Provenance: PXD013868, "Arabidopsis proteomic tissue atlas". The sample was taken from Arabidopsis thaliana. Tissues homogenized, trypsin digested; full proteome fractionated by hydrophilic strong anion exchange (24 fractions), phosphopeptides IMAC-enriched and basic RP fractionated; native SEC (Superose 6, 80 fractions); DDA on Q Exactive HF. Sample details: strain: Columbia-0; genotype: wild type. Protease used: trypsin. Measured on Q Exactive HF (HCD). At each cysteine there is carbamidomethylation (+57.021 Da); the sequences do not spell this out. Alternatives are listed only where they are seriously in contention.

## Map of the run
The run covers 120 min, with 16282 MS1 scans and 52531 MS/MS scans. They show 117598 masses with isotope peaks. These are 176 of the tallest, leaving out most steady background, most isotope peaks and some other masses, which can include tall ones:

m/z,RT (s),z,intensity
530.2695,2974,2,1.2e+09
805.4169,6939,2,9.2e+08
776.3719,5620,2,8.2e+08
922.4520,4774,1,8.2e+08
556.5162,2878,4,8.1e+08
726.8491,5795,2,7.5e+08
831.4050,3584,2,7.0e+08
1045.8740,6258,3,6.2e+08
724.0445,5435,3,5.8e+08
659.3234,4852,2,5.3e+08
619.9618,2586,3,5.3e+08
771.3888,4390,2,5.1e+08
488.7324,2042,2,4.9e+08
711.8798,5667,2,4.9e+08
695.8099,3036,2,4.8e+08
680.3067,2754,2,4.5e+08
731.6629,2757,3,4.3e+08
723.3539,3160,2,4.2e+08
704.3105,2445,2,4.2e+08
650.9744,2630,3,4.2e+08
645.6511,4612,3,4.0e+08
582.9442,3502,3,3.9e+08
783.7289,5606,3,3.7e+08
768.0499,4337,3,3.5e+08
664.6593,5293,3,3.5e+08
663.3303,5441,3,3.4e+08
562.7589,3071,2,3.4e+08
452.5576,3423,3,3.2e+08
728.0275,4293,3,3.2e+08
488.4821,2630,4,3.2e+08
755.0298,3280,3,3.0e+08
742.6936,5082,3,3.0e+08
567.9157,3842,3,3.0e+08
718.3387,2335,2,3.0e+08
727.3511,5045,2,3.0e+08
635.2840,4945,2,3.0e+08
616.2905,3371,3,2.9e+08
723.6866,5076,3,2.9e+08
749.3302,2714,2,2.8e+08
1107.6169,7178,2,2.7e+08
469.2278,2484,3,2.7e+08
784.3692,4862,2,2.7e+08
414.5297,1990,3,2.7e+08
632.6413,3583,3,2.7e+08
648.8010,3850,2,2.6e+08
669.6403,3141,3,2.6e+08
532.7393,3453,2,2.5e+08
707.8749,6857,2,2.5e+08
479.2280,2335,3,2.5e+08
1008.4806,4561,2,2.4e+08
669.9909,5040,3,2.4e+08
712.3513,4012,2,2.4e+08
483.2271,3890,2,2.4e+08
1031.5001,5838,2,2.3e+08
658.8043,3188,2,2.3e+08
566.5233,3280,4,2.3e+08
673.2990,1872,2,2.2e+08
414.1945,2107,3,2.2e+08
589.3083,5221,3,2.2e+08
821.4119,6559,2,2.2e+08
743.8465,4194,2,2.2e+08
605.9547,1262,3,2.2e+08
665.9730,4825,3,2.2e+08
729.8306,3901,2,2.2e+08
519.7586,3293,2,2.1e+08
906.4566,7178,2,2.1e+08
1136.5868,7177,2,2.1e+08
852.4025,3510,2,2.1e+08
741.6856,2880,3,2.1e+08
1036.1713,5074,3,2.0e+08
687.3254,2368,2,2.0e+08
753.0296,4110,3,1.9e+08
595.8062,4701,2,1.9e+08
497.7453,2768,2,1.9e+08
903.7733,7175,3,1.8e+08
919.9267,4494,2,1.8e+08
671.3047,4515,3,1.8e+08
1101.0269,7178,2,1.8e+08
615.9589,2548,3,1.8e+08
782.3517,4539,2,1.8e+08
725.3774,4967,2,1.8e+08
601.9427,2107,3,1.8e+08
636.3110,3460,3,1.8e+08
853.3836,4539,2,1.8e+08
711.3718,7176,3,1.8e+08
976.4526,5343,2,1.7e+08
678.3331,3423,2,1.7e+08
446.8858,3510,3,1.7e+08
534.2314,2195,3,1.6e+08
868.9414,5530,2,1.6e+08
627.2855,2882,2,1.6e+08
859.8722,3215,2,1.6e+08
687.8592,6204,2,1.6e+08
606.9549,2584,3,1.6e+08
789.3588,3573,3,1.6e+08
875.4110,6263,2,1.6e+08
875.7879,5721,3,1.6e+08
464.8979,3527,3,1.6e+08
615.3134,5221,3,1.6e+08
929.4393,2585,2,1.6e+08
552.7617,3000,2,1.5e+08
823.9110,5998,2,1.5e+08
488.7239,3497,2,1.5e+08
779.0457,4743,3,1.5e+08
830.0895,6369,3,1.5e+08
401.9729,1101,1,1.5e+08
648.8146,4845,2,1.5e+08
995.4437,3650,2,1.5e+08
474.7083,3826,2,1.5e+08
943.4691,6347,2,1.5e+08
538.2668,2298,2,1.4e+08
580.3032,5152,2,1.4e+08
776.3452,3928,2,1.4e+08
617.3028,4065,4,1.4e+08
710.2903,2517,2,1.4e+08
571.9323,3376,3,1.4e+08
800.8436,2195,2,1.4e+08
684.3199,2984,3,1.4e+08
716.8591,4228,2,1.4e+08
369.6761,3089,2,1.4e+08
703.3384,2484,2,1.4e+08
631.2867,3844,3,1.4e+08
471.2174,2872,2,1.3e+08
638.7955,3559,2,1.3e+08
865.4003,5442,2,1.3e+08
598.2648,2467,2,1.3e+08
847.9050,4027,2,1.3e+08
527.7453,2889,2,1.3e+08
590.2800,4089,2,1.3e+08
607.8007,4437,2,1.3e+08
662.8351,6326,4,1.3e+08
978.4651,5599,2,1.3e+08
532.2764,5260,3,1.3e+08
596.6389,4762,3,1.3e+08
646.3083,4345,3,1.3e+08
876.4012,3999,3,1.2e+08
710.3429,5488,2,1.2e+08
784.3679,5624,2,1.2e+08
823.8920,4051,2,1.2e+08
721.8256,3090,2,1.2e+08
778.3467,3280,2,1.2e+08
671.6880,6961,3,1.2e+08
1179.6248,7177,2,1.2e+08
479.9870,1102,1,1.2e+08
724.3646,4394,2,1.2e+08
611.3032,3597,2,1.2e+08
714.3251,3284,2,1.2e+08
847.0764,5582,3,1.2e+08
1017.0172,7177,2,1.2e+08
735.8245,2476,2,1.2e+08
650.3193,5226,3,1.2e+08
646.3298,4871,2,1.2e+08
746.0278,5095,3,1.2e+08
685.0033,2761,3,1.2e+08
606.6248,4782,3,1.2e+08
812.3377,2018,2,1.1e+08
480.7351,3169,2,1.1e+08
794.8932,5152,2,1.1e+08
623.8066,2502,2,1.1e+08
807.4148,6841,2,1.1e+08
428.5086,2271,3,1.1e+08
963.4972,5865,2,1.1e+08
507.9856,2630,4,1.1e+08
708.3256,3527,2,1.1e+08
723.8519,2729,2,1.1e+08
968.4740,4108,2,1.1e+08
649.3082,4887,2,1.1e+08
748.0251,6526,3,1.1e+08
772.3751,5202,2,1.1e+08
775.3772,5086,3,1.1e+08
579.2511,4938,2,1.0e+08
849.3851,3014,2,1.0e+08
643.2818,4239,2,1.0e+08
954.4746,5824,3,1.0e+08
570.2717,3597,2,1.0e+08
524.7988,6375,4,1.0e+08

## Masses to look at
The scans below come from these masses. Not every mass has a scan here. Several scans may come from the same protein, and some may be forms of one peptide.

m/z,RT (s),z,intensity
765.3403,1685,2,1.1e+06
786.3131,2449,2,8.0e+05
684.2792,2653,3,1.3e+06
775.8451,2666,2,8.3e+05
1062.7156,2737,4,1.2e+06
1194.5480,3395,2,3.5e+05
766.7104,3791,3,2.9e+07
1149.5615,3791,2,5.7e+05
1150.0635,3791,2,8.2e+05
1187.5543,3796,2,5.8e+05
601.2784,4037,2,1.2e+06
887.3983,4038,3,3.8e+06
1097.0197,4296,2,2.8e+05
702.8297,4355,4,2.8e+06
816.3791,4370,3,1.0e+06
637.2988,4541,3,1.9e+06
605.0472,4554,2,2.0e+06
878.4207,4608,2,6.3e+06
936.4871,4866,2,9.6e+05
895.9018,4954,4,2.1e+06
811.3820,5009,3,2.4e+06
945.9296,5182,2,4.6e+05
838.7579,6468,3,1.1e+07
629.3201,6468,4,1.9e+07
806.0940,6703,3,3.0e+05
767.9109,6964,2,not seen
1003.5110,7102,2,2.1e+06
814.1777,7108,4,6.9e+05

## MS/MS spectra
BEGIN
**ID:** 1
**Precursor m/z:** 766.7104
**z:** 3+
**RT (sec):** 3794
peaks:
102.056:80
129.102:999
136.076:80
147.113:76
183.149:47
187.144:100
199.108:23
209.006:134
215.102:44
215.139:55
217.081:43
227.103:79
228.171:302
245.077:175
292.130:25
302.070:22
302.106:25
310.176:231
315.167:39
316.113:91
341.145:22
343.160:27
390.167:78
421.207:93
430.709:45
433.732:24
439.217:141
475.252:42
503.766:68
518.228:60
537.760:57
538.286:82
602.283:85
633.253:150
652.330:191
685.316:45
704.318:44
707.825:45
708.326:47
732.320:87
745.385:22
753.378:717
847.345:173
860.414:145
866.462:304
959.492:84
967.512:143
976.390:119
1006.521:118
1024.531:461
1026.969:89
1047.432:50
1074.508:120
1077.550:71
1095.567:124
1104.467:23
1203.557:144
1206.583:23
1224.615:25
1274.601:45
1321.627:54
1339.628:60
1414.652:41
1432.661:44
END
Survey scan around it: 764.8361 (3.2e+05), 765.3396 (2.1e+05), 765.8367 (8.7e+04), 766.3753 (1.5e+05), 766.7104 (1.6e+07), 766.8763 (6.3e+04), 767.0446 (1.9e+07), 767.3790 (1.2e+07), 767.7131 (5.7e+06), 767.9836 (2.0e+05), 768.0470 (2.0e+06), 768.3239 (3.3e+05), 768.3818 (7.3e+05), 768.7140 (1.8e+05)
First choice: VKPEYQDVDEAGTITNVEYK
Assignment confidence: 0.99
Protein: Cell division topological specificity factor homolog, chloroplastic (MINE1, Q9C4Z7)
Interpreted peaks: y1 (147.113) | y2 (310.176) | y3 (439.217) | y4 (538.286) | y5 (652.330) | y6 (753.378) | y7 (866.462) | y7++ (433.732) | y8 (967.512) | y9 (1024.531) | y10 (1095.567) | y11 (1224.615) | y12 (1339.628) | b2 (228.171) | b6 (745.385) | b7 (860.414) | b7++ (430.709) | b8 (959.492) | b9 (1074.508) | b9++ (537.760) | b10 (1203.557) | b10++ (602.283) | b11 (1274.601) | b13 (1432.661) | y1-H2O (129.102) | y3-H2O (421.207) | y8-H2O++ (475.252) | y9-H2O (1006.521) | y9-H2O++ (503.766) | y10-H2O (1077.550) | y12-H2O (1321.627) | y18-H2O++ (1026.969) | b13-H2O (1414.652) | b13-H2O++ (707.825) | b13-NH3++ (708.326) | internal TI-CO (187.144) | internal PE-CO (199.108) | internal DV (215.102) | internal TI (215.139) | internal DE-CO (217.081) | internal PE (227.103) | internal DE (245.077) | internal YQ (292.130) | internal TNV (315.167) | internal DEA (316.113) | internal QDV (343.160) | internal PEY (390.167) | internal PEYQ (518.228) | internal PEYQD (633.253) | internal PEYQDV (732.320) | E immonium (102.056) | Y immonium (136.076)

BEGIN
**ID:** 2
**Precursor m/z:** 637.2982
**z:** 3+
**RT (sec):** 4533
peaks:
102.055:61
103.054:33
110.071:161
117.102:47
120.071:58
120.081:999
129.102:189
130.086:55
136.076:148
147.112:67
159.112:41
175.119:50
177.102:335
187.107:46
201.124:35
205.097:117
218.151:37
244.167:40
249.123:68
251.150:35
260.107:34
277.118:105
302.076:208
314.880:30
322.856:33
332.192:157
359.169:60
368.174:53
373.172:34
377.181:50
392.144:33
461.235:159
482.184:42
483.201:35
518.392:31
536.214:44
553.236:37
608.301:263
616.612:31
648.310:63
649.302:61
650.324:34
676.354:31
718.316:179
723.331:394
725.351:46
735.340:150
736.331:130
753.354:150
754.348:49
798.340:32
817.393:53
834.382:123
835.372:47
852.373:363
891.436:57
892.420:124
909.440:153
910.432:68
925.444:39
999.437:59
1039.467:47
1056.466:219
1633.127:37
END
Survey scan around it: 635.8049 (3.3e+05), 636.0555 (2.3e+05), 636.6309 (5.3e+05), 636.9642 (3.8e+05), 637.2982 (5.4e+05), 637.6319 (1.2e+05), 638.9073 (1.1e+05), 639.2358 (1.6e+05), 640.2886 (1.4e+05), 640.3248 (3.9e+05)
First choice: QGEHTLSVGFEDFENAK with an M+2 precursor
Assignment confidence: 0.99
Protein: Calmodulin-interacting protein 111 (CIP111, Q9LET7)
Interpreted peaks: y1 (147.112) | y2 (218.151) | y3 (332.192) | y4 (461.235) | y5 (608.301) | y6 (723.331) | y7 (852.373) | y8 (999.437) | y9 (1056.466) | b5 (553.236) | b5++ (277.118) | b7 (753.354) | b7++ (377.181) | b9 (909.440) | y1-H2O (129.102) | y1-NH3 (130.086) | y2-NH3 (201.124) | b5-NH3 (536.214) | b6-H2O (648.310) | b6-NH3 (649.302) | b7-H2O (735.340) | b7-NH3 (736.331) | b7-H2O++ (368.174) | b9-H2O (891.436) | b9-NH3 (892.420) | b10-NH3 (1039.467) | internal SV-CO (159.112) | internal GF-CO (177.102) | internal SV (187.107) | internal GF (205.097) | internal FED (392.144) | E immonium (102.055) | H immonium (110.071) | F immonium (120.081)

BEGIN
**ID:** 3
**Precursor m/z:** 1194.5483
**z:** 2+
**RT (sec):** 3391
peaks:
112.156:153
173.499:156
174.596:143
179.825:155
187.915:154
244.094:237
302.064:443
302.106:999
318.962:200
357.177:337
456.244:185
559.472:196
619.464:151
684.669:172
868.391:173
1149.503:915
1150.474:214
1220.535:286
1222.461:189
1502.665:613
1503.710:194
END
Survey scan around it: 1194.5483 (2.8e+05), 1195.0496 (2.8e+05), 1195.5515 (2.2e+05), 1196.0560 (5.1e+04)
First choice: ENIVAEETPNAAPVQEEGESM(+15.99)K
Assignment confidence: 0.90
Protein: Methyl-CpG-binding domain-containing protein 11 (MBD11, Q9LW00)
Interpreted peaks: y10 (1149.503) | y11 (1220.535) | y14 (1502.665) | b2 (244.094) | b3 (357.177) | b4 (456.244) | b8-H2O (868.391)

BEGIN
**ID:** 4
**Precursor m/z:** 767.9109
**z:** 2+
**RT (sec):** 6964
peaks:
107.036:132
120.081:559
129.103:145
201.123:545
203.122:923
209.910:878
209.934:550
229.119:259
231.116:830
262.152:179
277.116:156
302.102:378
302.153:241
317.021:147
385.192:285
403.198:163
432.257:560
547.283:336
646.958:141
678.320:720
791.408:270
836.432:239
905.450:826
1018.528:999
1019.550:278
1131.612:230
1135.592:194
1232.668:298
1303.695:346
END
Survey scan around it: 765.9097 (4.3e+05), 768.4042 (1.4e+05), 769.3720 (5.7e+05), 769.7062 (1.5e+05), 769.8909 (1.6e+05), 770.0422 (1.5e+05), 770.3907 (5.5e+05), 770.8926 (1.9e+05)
First choice: MVATLLNLMDGISR with an M+1 precursor
Assignment confidence: 0.99
Protein: Calmodulin-interacting protein 111 (CIP111, Q9LET7)
Interpreted peaks: y2 (262.152) | y4 (432.257) | y5 (547.283) | y6 (678.320) | y7 (791.408) | y8 (905.450) | y9 (1018.528) | y10 (1131.612) | y11 (1232.668) | y12 (1303.695) | b2 (231.116) | b3 (302.153) | b4 (403.198) | b4-H2O (385.192) | a2 (203.122) | internal IS (201.123)

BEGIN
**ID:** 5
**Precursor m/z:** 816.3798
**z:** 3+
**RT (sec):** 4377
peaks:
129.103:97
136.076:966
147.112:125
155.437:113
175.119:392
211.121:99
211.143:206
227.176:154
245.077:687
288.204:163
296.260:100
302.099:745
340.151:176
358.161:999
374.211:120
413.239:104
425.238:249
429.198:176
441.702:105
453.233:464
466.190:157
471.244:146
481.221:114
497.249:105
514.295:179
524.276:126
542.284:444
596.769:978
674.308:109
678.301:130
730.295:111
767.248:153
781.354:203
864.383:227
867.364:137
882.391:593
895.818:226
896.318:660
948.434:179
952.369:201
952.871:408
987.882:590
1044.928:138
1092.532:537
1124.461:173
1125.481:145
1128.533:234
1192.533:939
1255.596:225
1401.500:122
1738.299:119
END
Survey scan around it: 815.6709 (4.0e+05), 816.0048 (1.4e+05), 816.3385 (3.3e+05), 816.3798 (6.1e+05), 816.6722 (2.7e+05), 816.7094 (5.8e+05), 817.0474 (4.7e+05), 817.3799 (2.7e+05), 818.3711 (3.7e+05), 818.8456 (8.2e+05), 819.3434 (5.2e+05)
First choice: HDLESAQTPLYPM(+15.99)MSESPELR
Assignment confidence: 0.80
Other contenders: HDLESAQTPLYPMM(+15.99)SESPELR, probability 0.10
Same sequence; the site is what is uncertain.
Protein: Protein LIFEGUARD 2 (LFG2, Q9M1V9)
Interpreted peaks for the first candidate: y1 (175.119) | y2 (288.204) | y4 (514.295) | y8 (948.434) | y10 (1192.533) | y10++ (596.769) | y11++ (678.301) | b7 (781.354) | b8 (882.391) | b8++ (441.702) | b10 (1092.532) | b11 (1255.596) | y10-CH4SO (1128.533) | b8-H2O (864.383) | b9-H2O++ (481.221) | internal DLE-H2O (340.151) | internal DLE (358.161) | Y immonium (136.076)

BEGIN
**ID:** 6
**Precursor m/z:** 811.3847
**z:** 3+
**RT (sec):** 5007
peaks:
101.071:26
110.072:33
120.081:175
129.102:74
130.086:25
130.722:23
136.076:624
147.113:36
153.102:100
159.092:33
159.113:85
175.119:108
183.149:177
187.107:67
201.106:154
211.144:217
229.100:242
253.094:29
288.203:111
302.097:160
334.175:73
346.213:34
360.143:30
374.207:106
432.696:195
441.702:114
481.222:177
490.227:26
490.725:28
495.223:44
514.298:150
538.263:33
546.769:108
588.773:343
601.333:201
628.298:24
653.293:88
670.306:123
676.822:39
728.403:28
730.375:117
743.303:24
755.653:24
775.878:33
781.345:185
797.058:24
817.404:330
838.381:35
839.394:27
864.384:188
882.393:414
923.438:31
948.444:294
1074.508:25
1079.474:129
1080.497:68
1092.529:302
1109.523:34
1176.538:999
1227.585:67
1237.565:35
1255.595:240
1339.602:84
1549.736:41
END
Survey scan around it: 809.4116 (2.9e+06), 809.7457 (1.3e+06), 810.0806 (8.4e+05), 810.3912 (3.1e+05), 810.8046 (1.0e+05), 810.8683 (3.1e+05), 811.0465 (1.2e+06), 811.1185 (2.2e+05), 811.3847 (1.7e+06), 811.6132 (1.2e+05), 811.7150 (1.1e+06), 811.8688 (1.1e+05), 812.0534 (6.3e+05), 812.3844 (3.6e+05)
First choice: HDLESAQTPLYPMMSESPELR with an M+1 precursor
Assignment confidence: 0.99
Protein: Protein LIFEGUARD 2 (LFG2, Q9M1V9)
Interpreted peaks: y1 (175.119) | y2 (288.203) | y4 (514.298) | y5 (601.333) | y6 (730.375) | y7 (817.404) | y8 (948.444) | y9 (1079.474) | y10 (1176.538) | y10++ (588.773) | y11 (1339.602) | y11++ (670.306) | y13 (1549.736) | b2 (253.094) | b4 (495.223) | b6 (653.293) | b7 (781.345) | b8 (882.393) | b8++ (441.702) | b9++ (490.227) | b10 (1092.529) | b10++ (546.769) | b11 (1255.595) | b11++ (628.298) | b12++ (676.822) | b8-H2O (864.384) | b8-H2O++ (432.696) | b9-H2O++ (481.222) | b10-H2O (1074.508) | b10-NH3++ (538.263) | internal PL-CO (183.149) | internal PM-CO (201.106) | internal PL (211.144) | internal PM (229.100) | internal PMM (360.143) | internal PLY (374.207) | Q immonium (101.071) | H immonium (110.072) | Y immonium (136.076) | b9++ 13C (490.725)

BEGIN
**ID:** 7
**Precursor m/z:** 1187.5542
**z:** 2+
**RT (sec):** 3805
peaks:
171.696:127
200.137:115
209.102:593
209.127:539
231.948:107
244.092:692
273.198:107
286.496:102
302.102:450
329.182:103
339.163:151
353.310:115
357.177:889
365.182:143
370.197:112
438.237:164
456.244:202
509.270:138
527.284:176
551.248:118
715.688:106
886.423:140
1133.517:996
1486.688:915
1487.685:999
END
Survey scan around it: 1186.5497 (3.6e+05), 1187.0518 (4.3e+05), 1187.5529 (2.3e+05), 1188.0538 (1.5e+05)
First choice: ENIVAEETPNAAPVQEEGESMK with an M+2 precursor
Assignment confidence: 0.90
Protein: Methyl-CpG-binding domain-containing protein 11 (MBD11, Q9LW00)
Interpreted peaks: y3 (365.182) | y5 (551.248) | y10 (1133.517) | y14 (1486.688) | b2 (244.092) | b3 (357.177) | b4 (456.244) | b5 (527.284) | b8 (886.423) | b3-H2O (339.163) | b4-H2O (438.237) | b5-H2O (509.270) | a3 (329.182) | y14 13C (1487.685)

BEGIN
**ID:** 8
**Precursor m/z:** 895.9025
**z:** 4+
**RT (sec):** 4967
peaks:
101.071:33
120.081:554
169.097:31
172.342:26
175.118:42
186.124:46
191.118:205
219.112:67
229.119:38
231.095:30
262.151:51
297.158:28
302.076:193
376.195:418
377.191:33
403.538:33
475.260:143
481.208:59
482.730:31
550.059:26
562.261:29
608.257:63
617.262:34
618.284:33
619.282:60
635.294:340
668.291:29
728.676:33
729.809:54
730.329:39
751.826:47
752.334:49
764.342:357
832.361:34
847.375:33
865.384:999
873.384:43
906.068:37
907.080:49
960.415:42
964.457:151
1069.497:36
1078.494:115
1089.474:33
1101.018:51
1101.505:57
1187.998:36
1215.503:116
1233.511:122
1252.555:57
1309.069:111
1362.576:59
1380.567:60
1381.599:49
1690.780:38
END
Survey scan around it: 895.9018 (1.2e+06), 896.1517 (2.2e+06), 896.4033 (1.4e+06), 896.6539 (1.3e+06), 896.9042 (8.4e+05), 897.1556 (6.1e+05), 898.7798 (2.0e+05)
First choice: AFFDVHDQEGSFPGGVHLEM(+15.99)TGQNVTECVGGSR
Assignment confidence: 0.99
Protein: Phospho-2-dehydro-3-deoxyheptonate aldolase 2, chloroplastic (DHS2, Q00218)
Interpreted peaks: y1 (175.118) | y2 (262.151) | y4 (376.195) | y5 (475.260) | y6 (635.294) | y7 (764.342) | y8 (865.384) | y9 (964.457) | y9++ (482.730) | y10 (1078.494) | y21++ (1101.018) | b2 (219.112) | b4 (481.208) | b7 (832.361) | b8 (960.415) | b9 (1089.474) | b11 (1233.511) | b11++ (617.262) | b12 (1380.567) | b16 (1690.780) | b24++ (1309.069) | b25+++ (906.068) | y8-H2O (847.375) | b5-H2O (562.261) | b11-H2O (1215.503) | b11-H2O++ (608.257) | b12-H2O (1362.576) | b13-H2O++ (730.329) | a2 (191.118) | internal TE (231.095) | Q immonium (101.071) | F immonium (120.081)

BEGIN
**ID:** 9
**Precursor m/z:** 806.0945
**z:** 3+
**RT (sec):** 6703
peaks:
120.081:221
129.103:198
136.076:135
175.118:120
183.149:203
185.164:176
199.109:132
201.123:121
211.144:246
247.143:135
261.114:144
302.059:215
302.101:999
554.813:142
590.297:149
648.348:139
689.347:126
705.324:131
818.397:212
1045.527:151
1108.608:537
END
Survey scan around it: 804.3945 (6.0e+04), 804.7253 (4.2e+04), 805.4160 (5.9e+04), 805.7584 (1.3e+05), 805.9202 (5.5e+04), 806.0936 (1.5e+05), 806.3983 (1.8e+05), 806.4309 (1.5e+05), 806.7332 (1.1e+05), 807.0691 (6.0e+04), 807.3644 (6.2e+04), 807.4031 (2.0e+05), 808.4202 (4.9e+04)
First choice: IPIFTWDSPSILNIEVGDKDR with an M+1 precursor
Assignment confidence: 0.90
Protein: C2 domain-containing protein At1g53590 (NTMC2T6.1, Q93XX4)
Interpreted peaks: y1 (175.118) | y5 (590.297) | y6 (689.347) | y7 (818.397) | y9 (1045.527) | b2 (211.144) | a2 (183.149) | F immonium (120.081)

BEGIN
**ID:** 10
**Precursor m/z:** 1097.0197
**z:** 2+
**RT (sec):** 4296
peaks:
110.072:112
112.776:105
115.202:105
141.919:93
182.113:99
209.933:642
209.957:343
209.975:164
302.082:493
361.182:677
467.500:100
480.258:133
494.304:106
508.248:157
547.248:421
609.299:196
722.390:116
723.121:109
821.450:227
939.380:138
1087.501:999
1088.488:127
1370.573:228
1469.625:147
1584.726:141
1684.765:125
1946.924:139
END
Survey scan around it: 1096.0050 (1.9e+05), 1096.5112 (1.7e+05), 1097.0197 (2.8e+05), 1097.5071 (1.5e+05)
First choice: ELGAHTLVCSALYNDADGER with an M+2 precursor
Assignment confidence: 0.90
Protein: At2g47960/T9J23.10 (TRAPPC13, O82263)
Interpreted peaks: y3 (361.182) | y5 (547.248) | y8 (939.380) | y12 (1370.573) | y13 (1469.625) | b5 (508.248) | b6 (609.299) | b7 (722.390) | b8 (821.450) | a5 (480.258) | p-NH3++ (1087.501) | H immonium (110.072)

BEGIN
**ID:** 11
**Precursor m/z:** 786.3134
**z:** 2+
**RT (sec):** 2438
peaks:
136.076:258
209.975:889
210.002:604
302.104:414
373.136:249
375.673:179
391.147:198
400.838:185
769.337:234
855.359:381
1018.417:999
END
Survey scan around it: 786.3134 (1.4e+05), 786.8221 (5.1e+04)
First choice: TSDSYYSDNYGGSR
Assignment confidence: 0.60
Other contenders: none of these, probability 0.40
Protein: Protein PSK SIMULATOR 2 (PSI2, Q9SA91), if the peptide is right
Interpreted peaks: y8 (855.359) | y9 (1018.417) | b4 (391.147) | b4-H2O (373.136) | Y immonium (136.076)

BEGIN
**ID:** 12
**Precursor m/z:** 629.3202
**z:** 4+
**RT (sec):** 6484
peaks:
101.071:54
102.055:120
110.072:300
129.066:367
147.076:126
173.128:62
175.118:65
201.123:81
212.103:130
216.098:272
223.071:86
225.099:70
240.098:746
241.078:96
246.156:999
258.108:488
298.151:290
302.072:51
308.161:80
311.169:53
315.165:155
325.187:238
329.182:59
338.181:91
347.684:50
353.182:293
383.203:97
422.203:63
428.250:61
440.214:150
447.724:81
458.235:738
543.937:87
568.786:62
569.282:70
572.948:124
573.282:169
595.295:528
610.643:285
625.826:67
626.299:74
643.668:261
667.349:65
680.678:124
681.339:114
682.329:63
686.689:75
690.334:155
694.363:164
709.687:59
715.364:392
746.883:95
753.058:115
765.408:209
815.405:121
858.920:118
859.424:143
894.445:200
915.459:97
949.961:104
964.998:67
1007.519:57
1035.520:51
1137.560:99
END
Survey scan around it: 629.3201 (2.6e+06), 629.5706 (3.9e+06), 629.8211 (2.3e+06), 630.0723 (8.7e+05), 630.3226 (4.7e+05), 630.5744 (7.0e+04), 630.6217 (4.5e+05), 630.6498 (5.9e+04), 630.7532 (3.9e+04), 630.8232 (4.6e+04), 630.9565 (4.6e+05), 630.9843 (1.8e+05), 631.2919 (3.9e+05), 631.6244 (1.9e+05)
First choice: EQISQVLSHIQDEIEAVHPDAR
Assignment confidence: 0.99
Protein: Conserved oligomeric Golgi complex subunit 5 (COG5, Q9C9V9)
Interpreted peaks: y1 (175.118) | y2 (246.156) | y4 (458.235) | y5 (595.295) | y5++ (298.151) | y6 (694.363) | y6++ (347.684) | y7 (765.408) | y7++ (383.203) | y8 (894.445) | y8++ (447.724) | y9 (1007.519) | y10++ (568.786) | y11++ (626.299) | y12++ (690.334) | y13++ (746.883) | y14++ (815.405) | y14+++ (543.937) | y15++ (858.920) | y15+++ (572.948) | y16++ (915.459) | y16+++ (610.643) | y17++ (964.998) | y17+++ (643.668) | y19+++ (715.364) | y20+++ (753.058) | b2 (258.108) | b2-H2O (240.098) | b2-NH3 (241.078) | b3-H2O (353.182) | b4-H2O (440.214) | b6-H2O (667.349) | b12-NH3++ (681.339) | a1 (102.055) | internal IS-CO (173.128) | internal IS (201.123) | internal SQ (216.098) | internal SH (225.099) | internal QIS-H2O (311.169) | internal SQV (315.165) | internal QIS (329.182) | internal LSH (338.181) | internal ISQV (428.250) | Q immonium (101.071) | H immonium (110.072) | y15+++ 13C (573.282) | y15++ 13C (859.424)

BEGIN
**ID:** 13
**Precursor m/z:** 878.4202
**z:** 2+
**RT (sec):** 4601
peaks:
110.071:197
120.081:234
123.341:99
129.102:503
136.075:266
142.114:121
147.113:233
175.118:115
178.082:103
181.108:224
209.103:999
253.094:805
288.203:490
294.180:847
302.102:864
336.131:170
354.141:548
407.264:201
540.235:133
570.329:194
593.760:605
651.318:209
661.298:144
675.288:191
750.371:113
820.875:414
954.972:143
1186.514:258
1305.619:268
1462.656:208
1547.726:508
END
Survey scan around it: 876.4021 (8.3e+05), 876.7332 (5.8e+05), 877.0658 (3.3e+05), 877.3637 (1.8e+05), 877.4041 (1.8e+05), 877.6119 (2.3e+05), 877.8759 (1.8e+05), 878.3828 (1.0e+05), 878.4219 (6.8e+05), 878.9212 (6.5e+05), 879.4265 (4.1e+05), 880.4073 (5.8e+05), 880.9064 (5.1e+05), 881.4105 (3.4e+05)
First choice: (+42.01)-THRVDQEYDYLFK
Assignment confidence: 0.90
Protein: Ras-related protein RABA2c (RABA2C, Q96283)
Interpreted peaks: y1 (147.113) | y2 (294.180) | y3 (407.264) | y4 (570.329) | b5 (651.318) | b9 (1186.514) | b9++ (593.760) | b10++ (675.288) | b11 (1462.656) | y1-H2O (129.102) | H immonium (110.071) | F immonium (120.081) | Y immonium (136.075)

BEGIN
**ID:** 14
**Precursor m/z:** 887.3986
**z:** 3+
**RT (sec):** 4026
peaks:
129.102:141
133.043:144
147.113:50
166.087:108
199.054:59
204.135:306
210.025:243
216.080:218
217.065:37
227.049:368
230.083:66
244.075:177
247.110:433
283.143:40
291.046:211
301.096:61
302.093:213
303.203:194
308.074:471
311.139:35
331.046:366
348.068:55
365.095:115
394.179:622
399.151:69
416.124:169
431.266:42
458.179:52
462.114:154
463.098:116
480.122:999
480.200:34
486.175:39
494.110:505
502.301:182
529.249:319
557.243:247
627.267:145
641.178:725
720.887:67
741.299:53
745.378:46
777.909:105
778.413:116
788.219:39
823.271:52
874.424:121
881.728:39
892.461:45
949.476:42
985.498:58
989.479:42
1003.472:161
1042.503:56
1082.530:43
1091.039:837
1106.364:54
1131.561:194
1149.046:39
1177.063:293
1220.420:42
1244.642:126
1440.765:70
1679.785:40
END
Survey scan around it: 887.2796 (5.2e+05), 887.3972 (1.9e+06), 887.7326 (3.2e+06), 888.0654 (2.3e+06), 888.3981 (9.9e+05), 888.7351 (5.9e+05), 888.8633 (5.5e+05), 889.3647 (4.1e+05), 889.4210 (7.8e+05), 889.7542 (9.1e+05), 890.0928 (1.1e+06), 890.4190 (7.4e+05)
First choice: CM(+15.99)GDPDADLDNPVLKEEQDAQVGK
Assignment confidence: 0.99
Protein: Vacuolar-sorting receptor 4 (VSR4, Q56ZQ3) (or a close relative)
Interpreted peaks: y1 (147.113) | y2 (204.135) | y3 (303.203) | y4 (431.266) | y5 (502.301) | y7 (745.378) | y8 (874.424) | y9 (1003.472) | y10 (1131.561) | y11 (1244.642) | y13 (1440.765) | y13++ (720.887) | y14++ (777.909) | y17++ (949.476) | y19++ (1042.503) | y20++ (1091.039) | y22++ (1177.063) | b2 (308.074) | b3 (365.095) | b4 (480.122) | b10 (1106.364) | b11 (1220.420) | y1-H2O (129.102) | y20-NH3++ (1082.530) | b2-CH4SO (244.075) | b3-CH4SO (301.096) | b4-CH4SO (416.124) | b4-H2O (462.114) | a1 (133.043) | p-NH3+++ (881.728) | internal DPDA (399.151) | y14++ 13C (778.413)

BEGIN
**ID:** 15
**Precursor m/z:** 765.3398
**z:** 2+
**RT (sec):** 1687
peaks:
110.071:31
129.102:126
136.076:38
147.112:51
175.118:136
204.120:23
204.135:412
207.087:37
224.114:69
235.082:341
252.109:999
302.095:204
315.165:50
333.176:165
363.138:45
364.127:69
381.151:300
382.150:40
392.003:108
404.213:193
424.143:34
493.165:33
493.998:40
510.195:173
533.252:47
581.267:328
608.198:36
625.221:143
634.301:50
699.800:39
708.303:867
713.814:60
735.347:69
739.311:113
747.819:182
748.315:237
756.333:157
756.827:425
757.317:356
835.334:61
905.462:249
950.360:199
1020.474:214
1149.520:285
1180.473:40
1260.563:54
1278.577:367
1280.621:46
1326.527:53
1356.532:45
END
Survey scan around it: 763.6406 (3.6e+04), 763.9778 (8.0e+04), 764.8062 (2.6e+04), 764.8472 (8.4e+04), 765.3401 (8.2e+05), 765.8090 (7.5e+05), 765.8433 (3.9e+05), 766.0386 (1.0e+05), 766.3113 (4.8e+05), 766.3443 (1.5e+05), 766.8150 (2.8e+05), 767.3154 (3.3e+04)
First choice: NHEEN(+0.98)GLTTEAEGK
Assignment confidence: 0.99
Protein: Methyl-CpG-binding domain-containing protein 11 (MBD11, Q9LW00)
Interpreted peaks: y1 (147.112) | y2 (204.135) | y3 (333.176) | y4 (404.213) | y5 (533.252) | y6 (634.301) | y7 (735.347) | y9 (905.462) | y10 (1020.474) | y11 (1149.520) | y12 (1278.577) | b2 (252.109) | b3 (381.151) | b4 (510.195) | b5 (625.221) | b12 (1326.527) | y1-H2O (129.102) | y3-H2O (315.165) | y12-H2O (1260.563) | y13-NH3++ (699.800) | b2-NH3 (235.082) | b3-H2O (363.138) | b3-NH3 (364.127) | b4-NH3 (493.165) | b5-NH3 (608.198) | b11-NH3 (1180.473) | a2 (224.114) | p-H2O++ (756.333) | p-NH3++ (756.827) | internal EN(+0.98)G (302.095) | H immonium (110.071)

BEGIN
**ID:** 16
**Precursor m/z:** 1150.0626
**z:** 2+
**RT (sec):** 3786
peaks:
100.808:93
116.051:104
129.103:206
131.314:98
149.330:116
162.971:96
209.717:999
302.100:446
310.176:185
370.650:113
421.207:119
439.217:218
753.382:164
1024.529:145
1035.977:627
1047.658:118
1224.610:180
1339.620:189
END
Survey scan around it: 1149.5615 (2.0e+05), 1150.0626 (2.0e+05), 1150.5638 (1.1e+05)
First choice: VKPEYQDVDEAGTITNVEYK with an M+1 precursor
Assignment confidence: 0.90
Protein: Cell division topological specificity factor homolog, chloroplastic (MINE1, Q9C4Z7)
Interpreted peaks: y2 (310.176) | y3 (439.217) | y6 (753.382) | y9 (1024.529) | y11 (1224.610) | y18++ (1035.977) | y1-H2O (129.103) | y3-H2O (421.207)

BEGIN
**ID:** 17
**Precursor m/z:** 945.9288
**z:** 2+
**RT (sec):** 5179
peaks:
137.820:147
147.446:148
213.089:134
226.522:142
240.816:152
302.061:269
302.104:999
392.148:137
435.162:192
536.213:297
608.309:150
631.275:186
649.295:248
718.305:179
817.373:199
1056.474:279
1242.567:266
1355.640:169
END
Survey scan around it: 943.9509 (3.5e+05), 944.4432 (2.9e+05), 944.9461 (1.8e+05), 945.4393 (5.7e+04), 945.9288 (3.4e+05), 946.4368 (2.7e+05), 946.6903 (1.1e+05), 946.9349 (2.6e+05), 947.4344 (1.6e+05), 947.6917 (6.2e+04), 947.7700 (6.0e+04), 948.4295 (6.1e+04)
First choice: (-17.03)-QGEHTLSVGFEDFENAK
Assignment confidence: 0.90
Protein: Calmodulin-interacting protein 111 (CIP111, Q9LET7)
Interpreted peaks: y5 (608.309) | y9 (1056.474) | y11 (1242.567) | y12 (1355.640) | b4 (435.162) | b5 (536.213) | b6 (649.295) | b6-H2O (631.275) | b7-H2O (718.305) | b8-H2O (817.373) | internal FED (392.148)

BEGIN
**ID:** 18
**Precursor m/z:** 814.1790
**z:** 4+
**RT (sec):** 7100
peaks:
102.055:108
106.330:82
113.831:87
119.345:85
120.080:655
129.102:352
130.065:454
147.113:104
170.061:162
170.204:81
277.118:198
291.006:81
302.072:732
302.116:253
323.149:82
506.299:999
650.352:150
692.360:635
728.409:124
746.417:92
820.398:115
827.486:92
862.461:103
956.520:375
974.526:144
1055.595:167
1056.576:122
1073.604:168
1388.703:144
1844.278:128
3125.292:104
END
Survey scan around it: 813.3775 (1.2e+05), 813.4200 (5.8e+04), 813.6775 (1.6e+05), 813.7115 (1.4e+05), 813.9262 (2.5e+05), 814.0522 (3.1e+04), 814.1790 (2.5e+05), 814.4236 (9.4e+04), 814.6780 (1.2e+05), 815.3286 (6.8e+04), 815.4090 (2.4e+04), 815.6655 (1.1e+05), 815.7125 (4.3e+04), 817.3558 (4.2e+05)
First choice: EPVAHVLVEVFEASDLKPSDLNGLADPYVK with an M+2 precursor
Assignment confidence: 0.90
Protein: C2 domain-containing protein At1g53590 (NTMC2T6.1, Q93XX4)
Interpreted peaks: y1 (147.113) | y4 (506.299) | y6 (692.360) | y8 (862.461) | y13 (1388.703) | b7 (746.417) | b9 (974.526) | b10 (1073.604) | y1-H2O (129.102) | b7-H2O (728.409) | b8-H2O (827.486) | b9-H2O (956.520) | b10-H2O (1055.595) | a1 (102.055) | internal FE (277.118) | F immonium (120.080)

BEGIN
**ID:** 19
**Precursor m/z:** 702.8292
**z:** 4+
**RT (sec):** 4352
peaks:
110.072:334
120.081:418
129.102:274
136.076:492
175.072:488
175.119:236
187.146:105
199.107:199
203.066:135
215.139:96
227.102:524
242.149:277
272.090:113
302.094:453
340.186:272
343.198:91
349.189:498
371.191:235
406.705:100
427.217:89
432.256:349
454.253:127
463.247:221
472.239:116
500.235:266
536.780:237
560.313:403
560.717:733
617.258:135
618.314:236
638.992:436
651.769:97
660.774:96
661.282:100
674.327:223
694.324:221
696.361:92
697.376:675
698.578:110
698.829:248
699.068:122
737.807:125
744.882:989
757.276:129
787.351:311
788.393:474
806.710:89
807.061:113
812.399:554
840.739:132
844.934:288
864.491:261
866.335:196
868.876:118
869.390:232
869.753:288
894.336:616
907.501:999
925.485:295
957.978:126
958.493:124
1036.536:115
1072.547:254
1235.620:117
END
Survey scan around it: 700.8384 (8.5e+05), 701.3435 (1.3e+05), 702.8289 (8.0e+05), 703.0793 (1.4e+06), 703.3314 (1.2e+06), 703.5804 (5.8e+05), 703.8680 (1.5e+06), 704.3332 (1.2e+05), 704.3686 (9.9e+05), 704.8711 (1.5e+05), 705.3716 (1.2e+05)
First choice: DSSTNHDHPEISPGVYFLDHQSVAR
Assignment confidence: 0.99
Protein: Uncharacterized protein (C24_LOCUS13235, A0A5S9XDR6)
Interpreted peaks: y1 (175.119) | y4 (432.256) | y5 (560.313) | y6 (697.376) | y6++ (349.189) | y7 (812.399) | y7++ (406.705) | y8 (925.485) | y8++ (463.247) | y9 (1072.547) | y9++ (536.780) | y10 (1235.620) | y10++ (618.314) | y12++ (696.361) | y13++ (744.882) | y14++ (788.393) | y15++ (844.934) | y17++ (957.978) | y17+++ (638.992) | y21+++ (806.710) | b2 (203.066) | b7 (757.276) | b8 (894.336) | b10++ (560.717) | b11++ (617.258) | b12++ (660.774) | b14++ (737.807) | b15++ (787.351) | b16++ (868.876) | y6-H2O++ (340.186) | b3-H2O (272.090) | b12-H2O++ (651.769) | a2 (175.072) | a8 (866.335) | p-NH3++++ (698.578) | internal PE-CO (199.107) | internal PE (227.102) | internal PEIS (427.217) | H immonium (110.072) | F immonium (120.081) | Y immonium (136.076) | p-NH3++++ 13C (698.829)

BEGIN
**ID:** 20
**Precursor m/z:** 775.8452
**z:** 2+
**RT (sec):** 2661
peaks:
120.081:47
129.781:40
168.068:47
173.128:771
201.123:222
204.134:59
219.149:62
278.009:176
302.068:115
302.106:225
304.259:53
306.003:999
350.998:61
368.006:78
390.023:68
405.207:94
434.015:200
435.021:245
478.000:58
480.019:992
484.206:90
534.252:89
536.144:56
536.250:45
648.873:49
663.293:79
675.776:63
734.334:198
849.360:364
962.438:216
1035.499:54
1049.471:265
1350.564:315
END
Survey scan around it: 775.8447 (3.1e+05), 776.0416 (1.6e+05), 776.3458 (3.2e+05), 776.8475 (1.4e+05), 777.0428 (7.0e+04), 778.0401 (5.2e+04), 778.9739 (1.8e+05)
First choice: SLDGESLDAEENSGK
Assignment confidence: 0.99
Protein: C2 domain-containing protein At1g53590 (NTMC2T6.1, Q93XX4)
Interpreted peaks: y2 (204.134) | y4 (405.207) | y5 (534.252) | y6 (663.293) | y7 (734.334) | y8 (849.360) | y9 (962.438) | y10 (1049.471) | y13 (1350.564) | y13++ (675.776) | b2 (201.123) | b5-H2O (484.206) | a2 (173.128)

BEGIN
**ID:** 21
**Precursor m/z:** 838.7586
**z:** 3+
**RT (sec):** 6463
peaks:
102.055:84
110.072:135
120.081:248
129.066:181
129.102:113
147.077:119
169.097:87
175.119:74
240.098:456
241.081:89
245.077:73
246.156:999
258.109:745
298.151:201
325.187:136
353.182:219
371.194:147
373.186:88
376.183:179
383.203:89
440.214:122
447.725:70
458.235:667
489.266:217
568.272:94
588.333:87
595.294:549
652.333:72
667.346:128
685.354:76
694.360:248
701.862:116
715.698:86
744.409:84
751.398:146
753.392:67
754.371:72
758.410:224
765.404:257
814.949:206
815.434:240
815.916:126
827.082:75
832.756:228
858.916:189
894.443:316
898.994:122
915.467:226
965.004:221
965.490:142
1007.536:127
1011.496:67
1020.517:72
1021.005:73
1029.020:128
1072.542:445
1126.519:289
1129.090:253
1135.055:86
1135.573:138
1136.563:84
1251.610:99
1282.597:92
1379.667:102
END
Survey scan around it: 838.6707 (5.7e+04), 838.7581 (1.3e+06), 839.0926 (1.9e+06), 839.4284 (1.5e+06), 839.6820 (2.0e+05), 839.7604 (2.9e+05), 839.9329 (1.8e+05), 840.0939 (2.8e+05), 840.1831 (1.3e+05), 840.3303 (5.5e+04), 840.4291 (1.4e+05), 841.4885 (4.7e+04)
The same neutral mass as scan 12, in a different charge state and at about the same time. The peaks in common include that scan's y7, y7++, y8, y8++, y9, y15++, y16++ and y17++.
First choice: EQISQVLSHIQDEIEAVHPDAR
Assignment confidence: 0.99
Protein: Conserved oligomeric Golgi complex subunit 5 (COG5, Q9C9V9)
Interpreted peaks: y1 (175.119) | y2 (246.156) | y4 (458.235) | y5 (595.294) | y5++ (298.151) | y6 (694.360) | y7 (765.404) | y7++ (383.203) | y8 (894.443) | y8++ (447.725) | y9 (1007.536) | y10 (1136.563) | y11 (1251.610) | y12 (1379.667) | y15++ (858.916) | y16++ (915.467) | y17++ (965.004) | y19++ (1072.542) | y20++ (1129.090) | b2 (258.109) | b3 (371.194) | b6 (685.354) | b13++ (754.371) | b18++ (1029.020) | b20++ (1135.055) | b2-H2O (240.098) | b2-NH3 (241.081) | b3-H2O (353.182) | b4-H2O (440.214) | b5-H2O (568.272) | b6-H2O (667.346) | b18-NH3++ (1020.517) | a1 (102.055) | p-H2O+++ (832.756) | internal DE (245.077) | H immonium (110.072)
Probable second peptide in the scan: KQFDVVEKDDVVILPAFGAGVDEMYVLNDK/4 at m/z 839.18, with y3 (376.183) | y4 (489.266) | y5 (588.333) | y6 (751.398) | y11 (1282.597)

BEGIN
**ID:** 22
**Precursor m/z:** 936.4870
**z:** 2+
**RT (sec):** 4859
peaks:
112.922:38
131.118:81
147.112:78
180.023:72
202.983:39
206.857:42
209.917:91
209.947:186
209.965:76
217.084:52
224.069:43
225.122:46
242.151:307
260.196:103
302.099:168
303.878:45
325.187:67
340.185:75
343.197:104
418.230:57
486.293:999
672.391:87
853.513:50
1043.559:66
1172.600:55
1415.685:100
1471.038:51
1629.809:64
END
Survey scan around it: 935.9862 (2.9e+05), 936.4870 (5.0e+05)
First choice: LQTLDQEEELSVPEIK with an M+1 precursor
Assignment confidence: 0.99
Protein: Protein PSK SIMULATOR 2 (PSI2, Q9SA91)
Interpreted peaks: y1 (147.112) | y2 (260.196) | y4 (486.293) | y6 (672.391) | y9 (1043.559) | y10 (1172.600) | y12 (1415.685) | y14 (1629.809) | b2 (242.151) | b3 (343.197) | b2-NH3 (225.122) | b3-H2O (325.187) | internal PEI (340.185)

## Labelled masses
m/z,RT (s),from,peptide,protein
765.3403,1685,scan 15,NHEEN(+0.98)GLTTEAEGK,MBD11
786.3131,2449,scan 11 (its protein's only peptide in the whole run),TSDSYYSDNYGGSR (uncertain),"PSI2, if the peptide is right (rests on one peptide)"
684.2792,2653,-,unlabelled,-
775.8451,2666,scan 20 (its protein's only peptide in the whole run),SLDGESLDAEENSGK,NTMC2T6.1 (rests on one peptide)
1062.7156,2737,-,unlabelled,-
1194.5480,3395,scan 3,ENIVAEETPNAAPVQEEGESM(+15.99)K,MBD11
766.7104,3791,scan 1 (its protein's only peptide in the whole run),VKPEYQDVDEAGTITNVEYK,MINE1 (rests on one peptide)
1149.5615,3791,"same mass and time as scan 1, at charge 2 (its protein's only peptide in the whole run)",VKPEYQDVDEAGTITNVEYK,MINE1 (rests on one peptide)
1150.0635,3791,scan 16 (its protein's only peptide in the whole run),VKPEYQDVDEAGTITNVEYK with an M+1 precursor,MINE1 (rests on one peptide)
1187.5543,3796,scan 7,ENIVAEETPNAAPVQEEGESMK with an M+2 precursor,MBD11
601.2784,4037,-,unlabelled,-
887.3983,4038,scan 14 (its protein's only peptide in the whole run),CM(+15.99)GDPDADLDNPVLKEEQDAQVGK,VSR4 (or a close relative) (rests on one peptide)
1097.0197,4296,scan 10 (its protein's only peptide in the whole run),ELGAHTLVCSALYNDADGER with an M+2 precursor,TRAPPC13 (rests on one peptide)
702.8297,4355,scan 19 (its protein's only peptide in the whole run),DSSTNHDHPEISPGVYFLDHQSVAR,Uncharacterized protein (A0A5S9XDR6) (rests on one peptide)
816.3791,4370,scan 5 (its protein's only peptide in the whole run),HDLESAQTPLYPM(+15.99)MSESPELR (site uncertain),LFG2 (rests on one peptide)
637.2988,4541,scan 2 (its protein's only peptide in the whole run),QGEHTLSVGFEDFENAK with an M+2 precursor,CIP111 (rests on one peptide)
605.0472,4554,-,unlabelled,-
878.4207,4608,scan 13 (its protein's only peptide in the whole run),(+42.01)-THRVDQEYDYLFK,RABA2C (rests on one peptide)
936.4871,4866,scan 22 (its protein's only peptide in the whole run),LQTLDQEEELSVPEIK with an M+1 precursor,PSI2 (rests on one peptide)
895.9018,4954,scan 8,AFFDVHDQEGSFPGGVHLEM(+15.99)TGQNVTECVGGSR,DHS2
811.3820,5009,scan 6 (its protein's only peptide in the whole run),HDLESAQTPLYPMMSESPELR with an M+1 precursor,LFG2 (rests on one peptide)
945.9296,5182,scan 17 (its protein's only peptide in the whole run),(-17.03)-QGEHTLSVGFEDFENAK,CIP111 (rests on one peptide)
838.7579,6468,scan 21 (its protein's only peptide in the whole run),EQISQVLSHIQDEIEAVHPDAR,COG5 (rests on one peptide)
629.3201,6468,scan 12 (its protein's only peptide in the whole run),EQISQVLSHIQDEIEAVHPDAR,COG5 (rests on one peptide)
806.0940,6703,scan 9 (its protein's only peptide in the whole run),IPIFTWDSPSILNIEVGDKDR with an M+1 precursor,NTMC2T6.1 (rests on one peptide)
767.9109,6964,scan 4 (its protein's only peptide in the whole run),MVATLLNLMDGISR with an M+1 precursor,CIP111 (rests on one peptide)
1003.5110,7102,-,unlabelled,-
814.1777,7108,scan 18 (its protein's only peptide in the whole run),EPVAHVLVEVFEASDLKPSDLNGLADPYVK with an M+2 precursor,NTMC2T6.1 (rests on one peptide)

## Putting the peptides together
- Scans 2, 4 and 17: 2 peptides of Calmodulin-interacting protein 111 (CIP111, Q9LET7). These scans cover residues 504-517 and 687-703 of its 1022 residues.
- Scans 3, 7 and 15: 2 peptides of Methyl-CpG-binding domain-containing protein 11 (MBD11, Q9LW00). These scans cover residues 160-181 and 231-244 of its 254 residues.
- Scans 9, 18 and 20: 3 peptides of C2 domain-containing protein At1g53590 (NTMC2T6.1, Q93XX4). These scans cover residues 279-308, 335-355 and 579-593 of its 751 residues.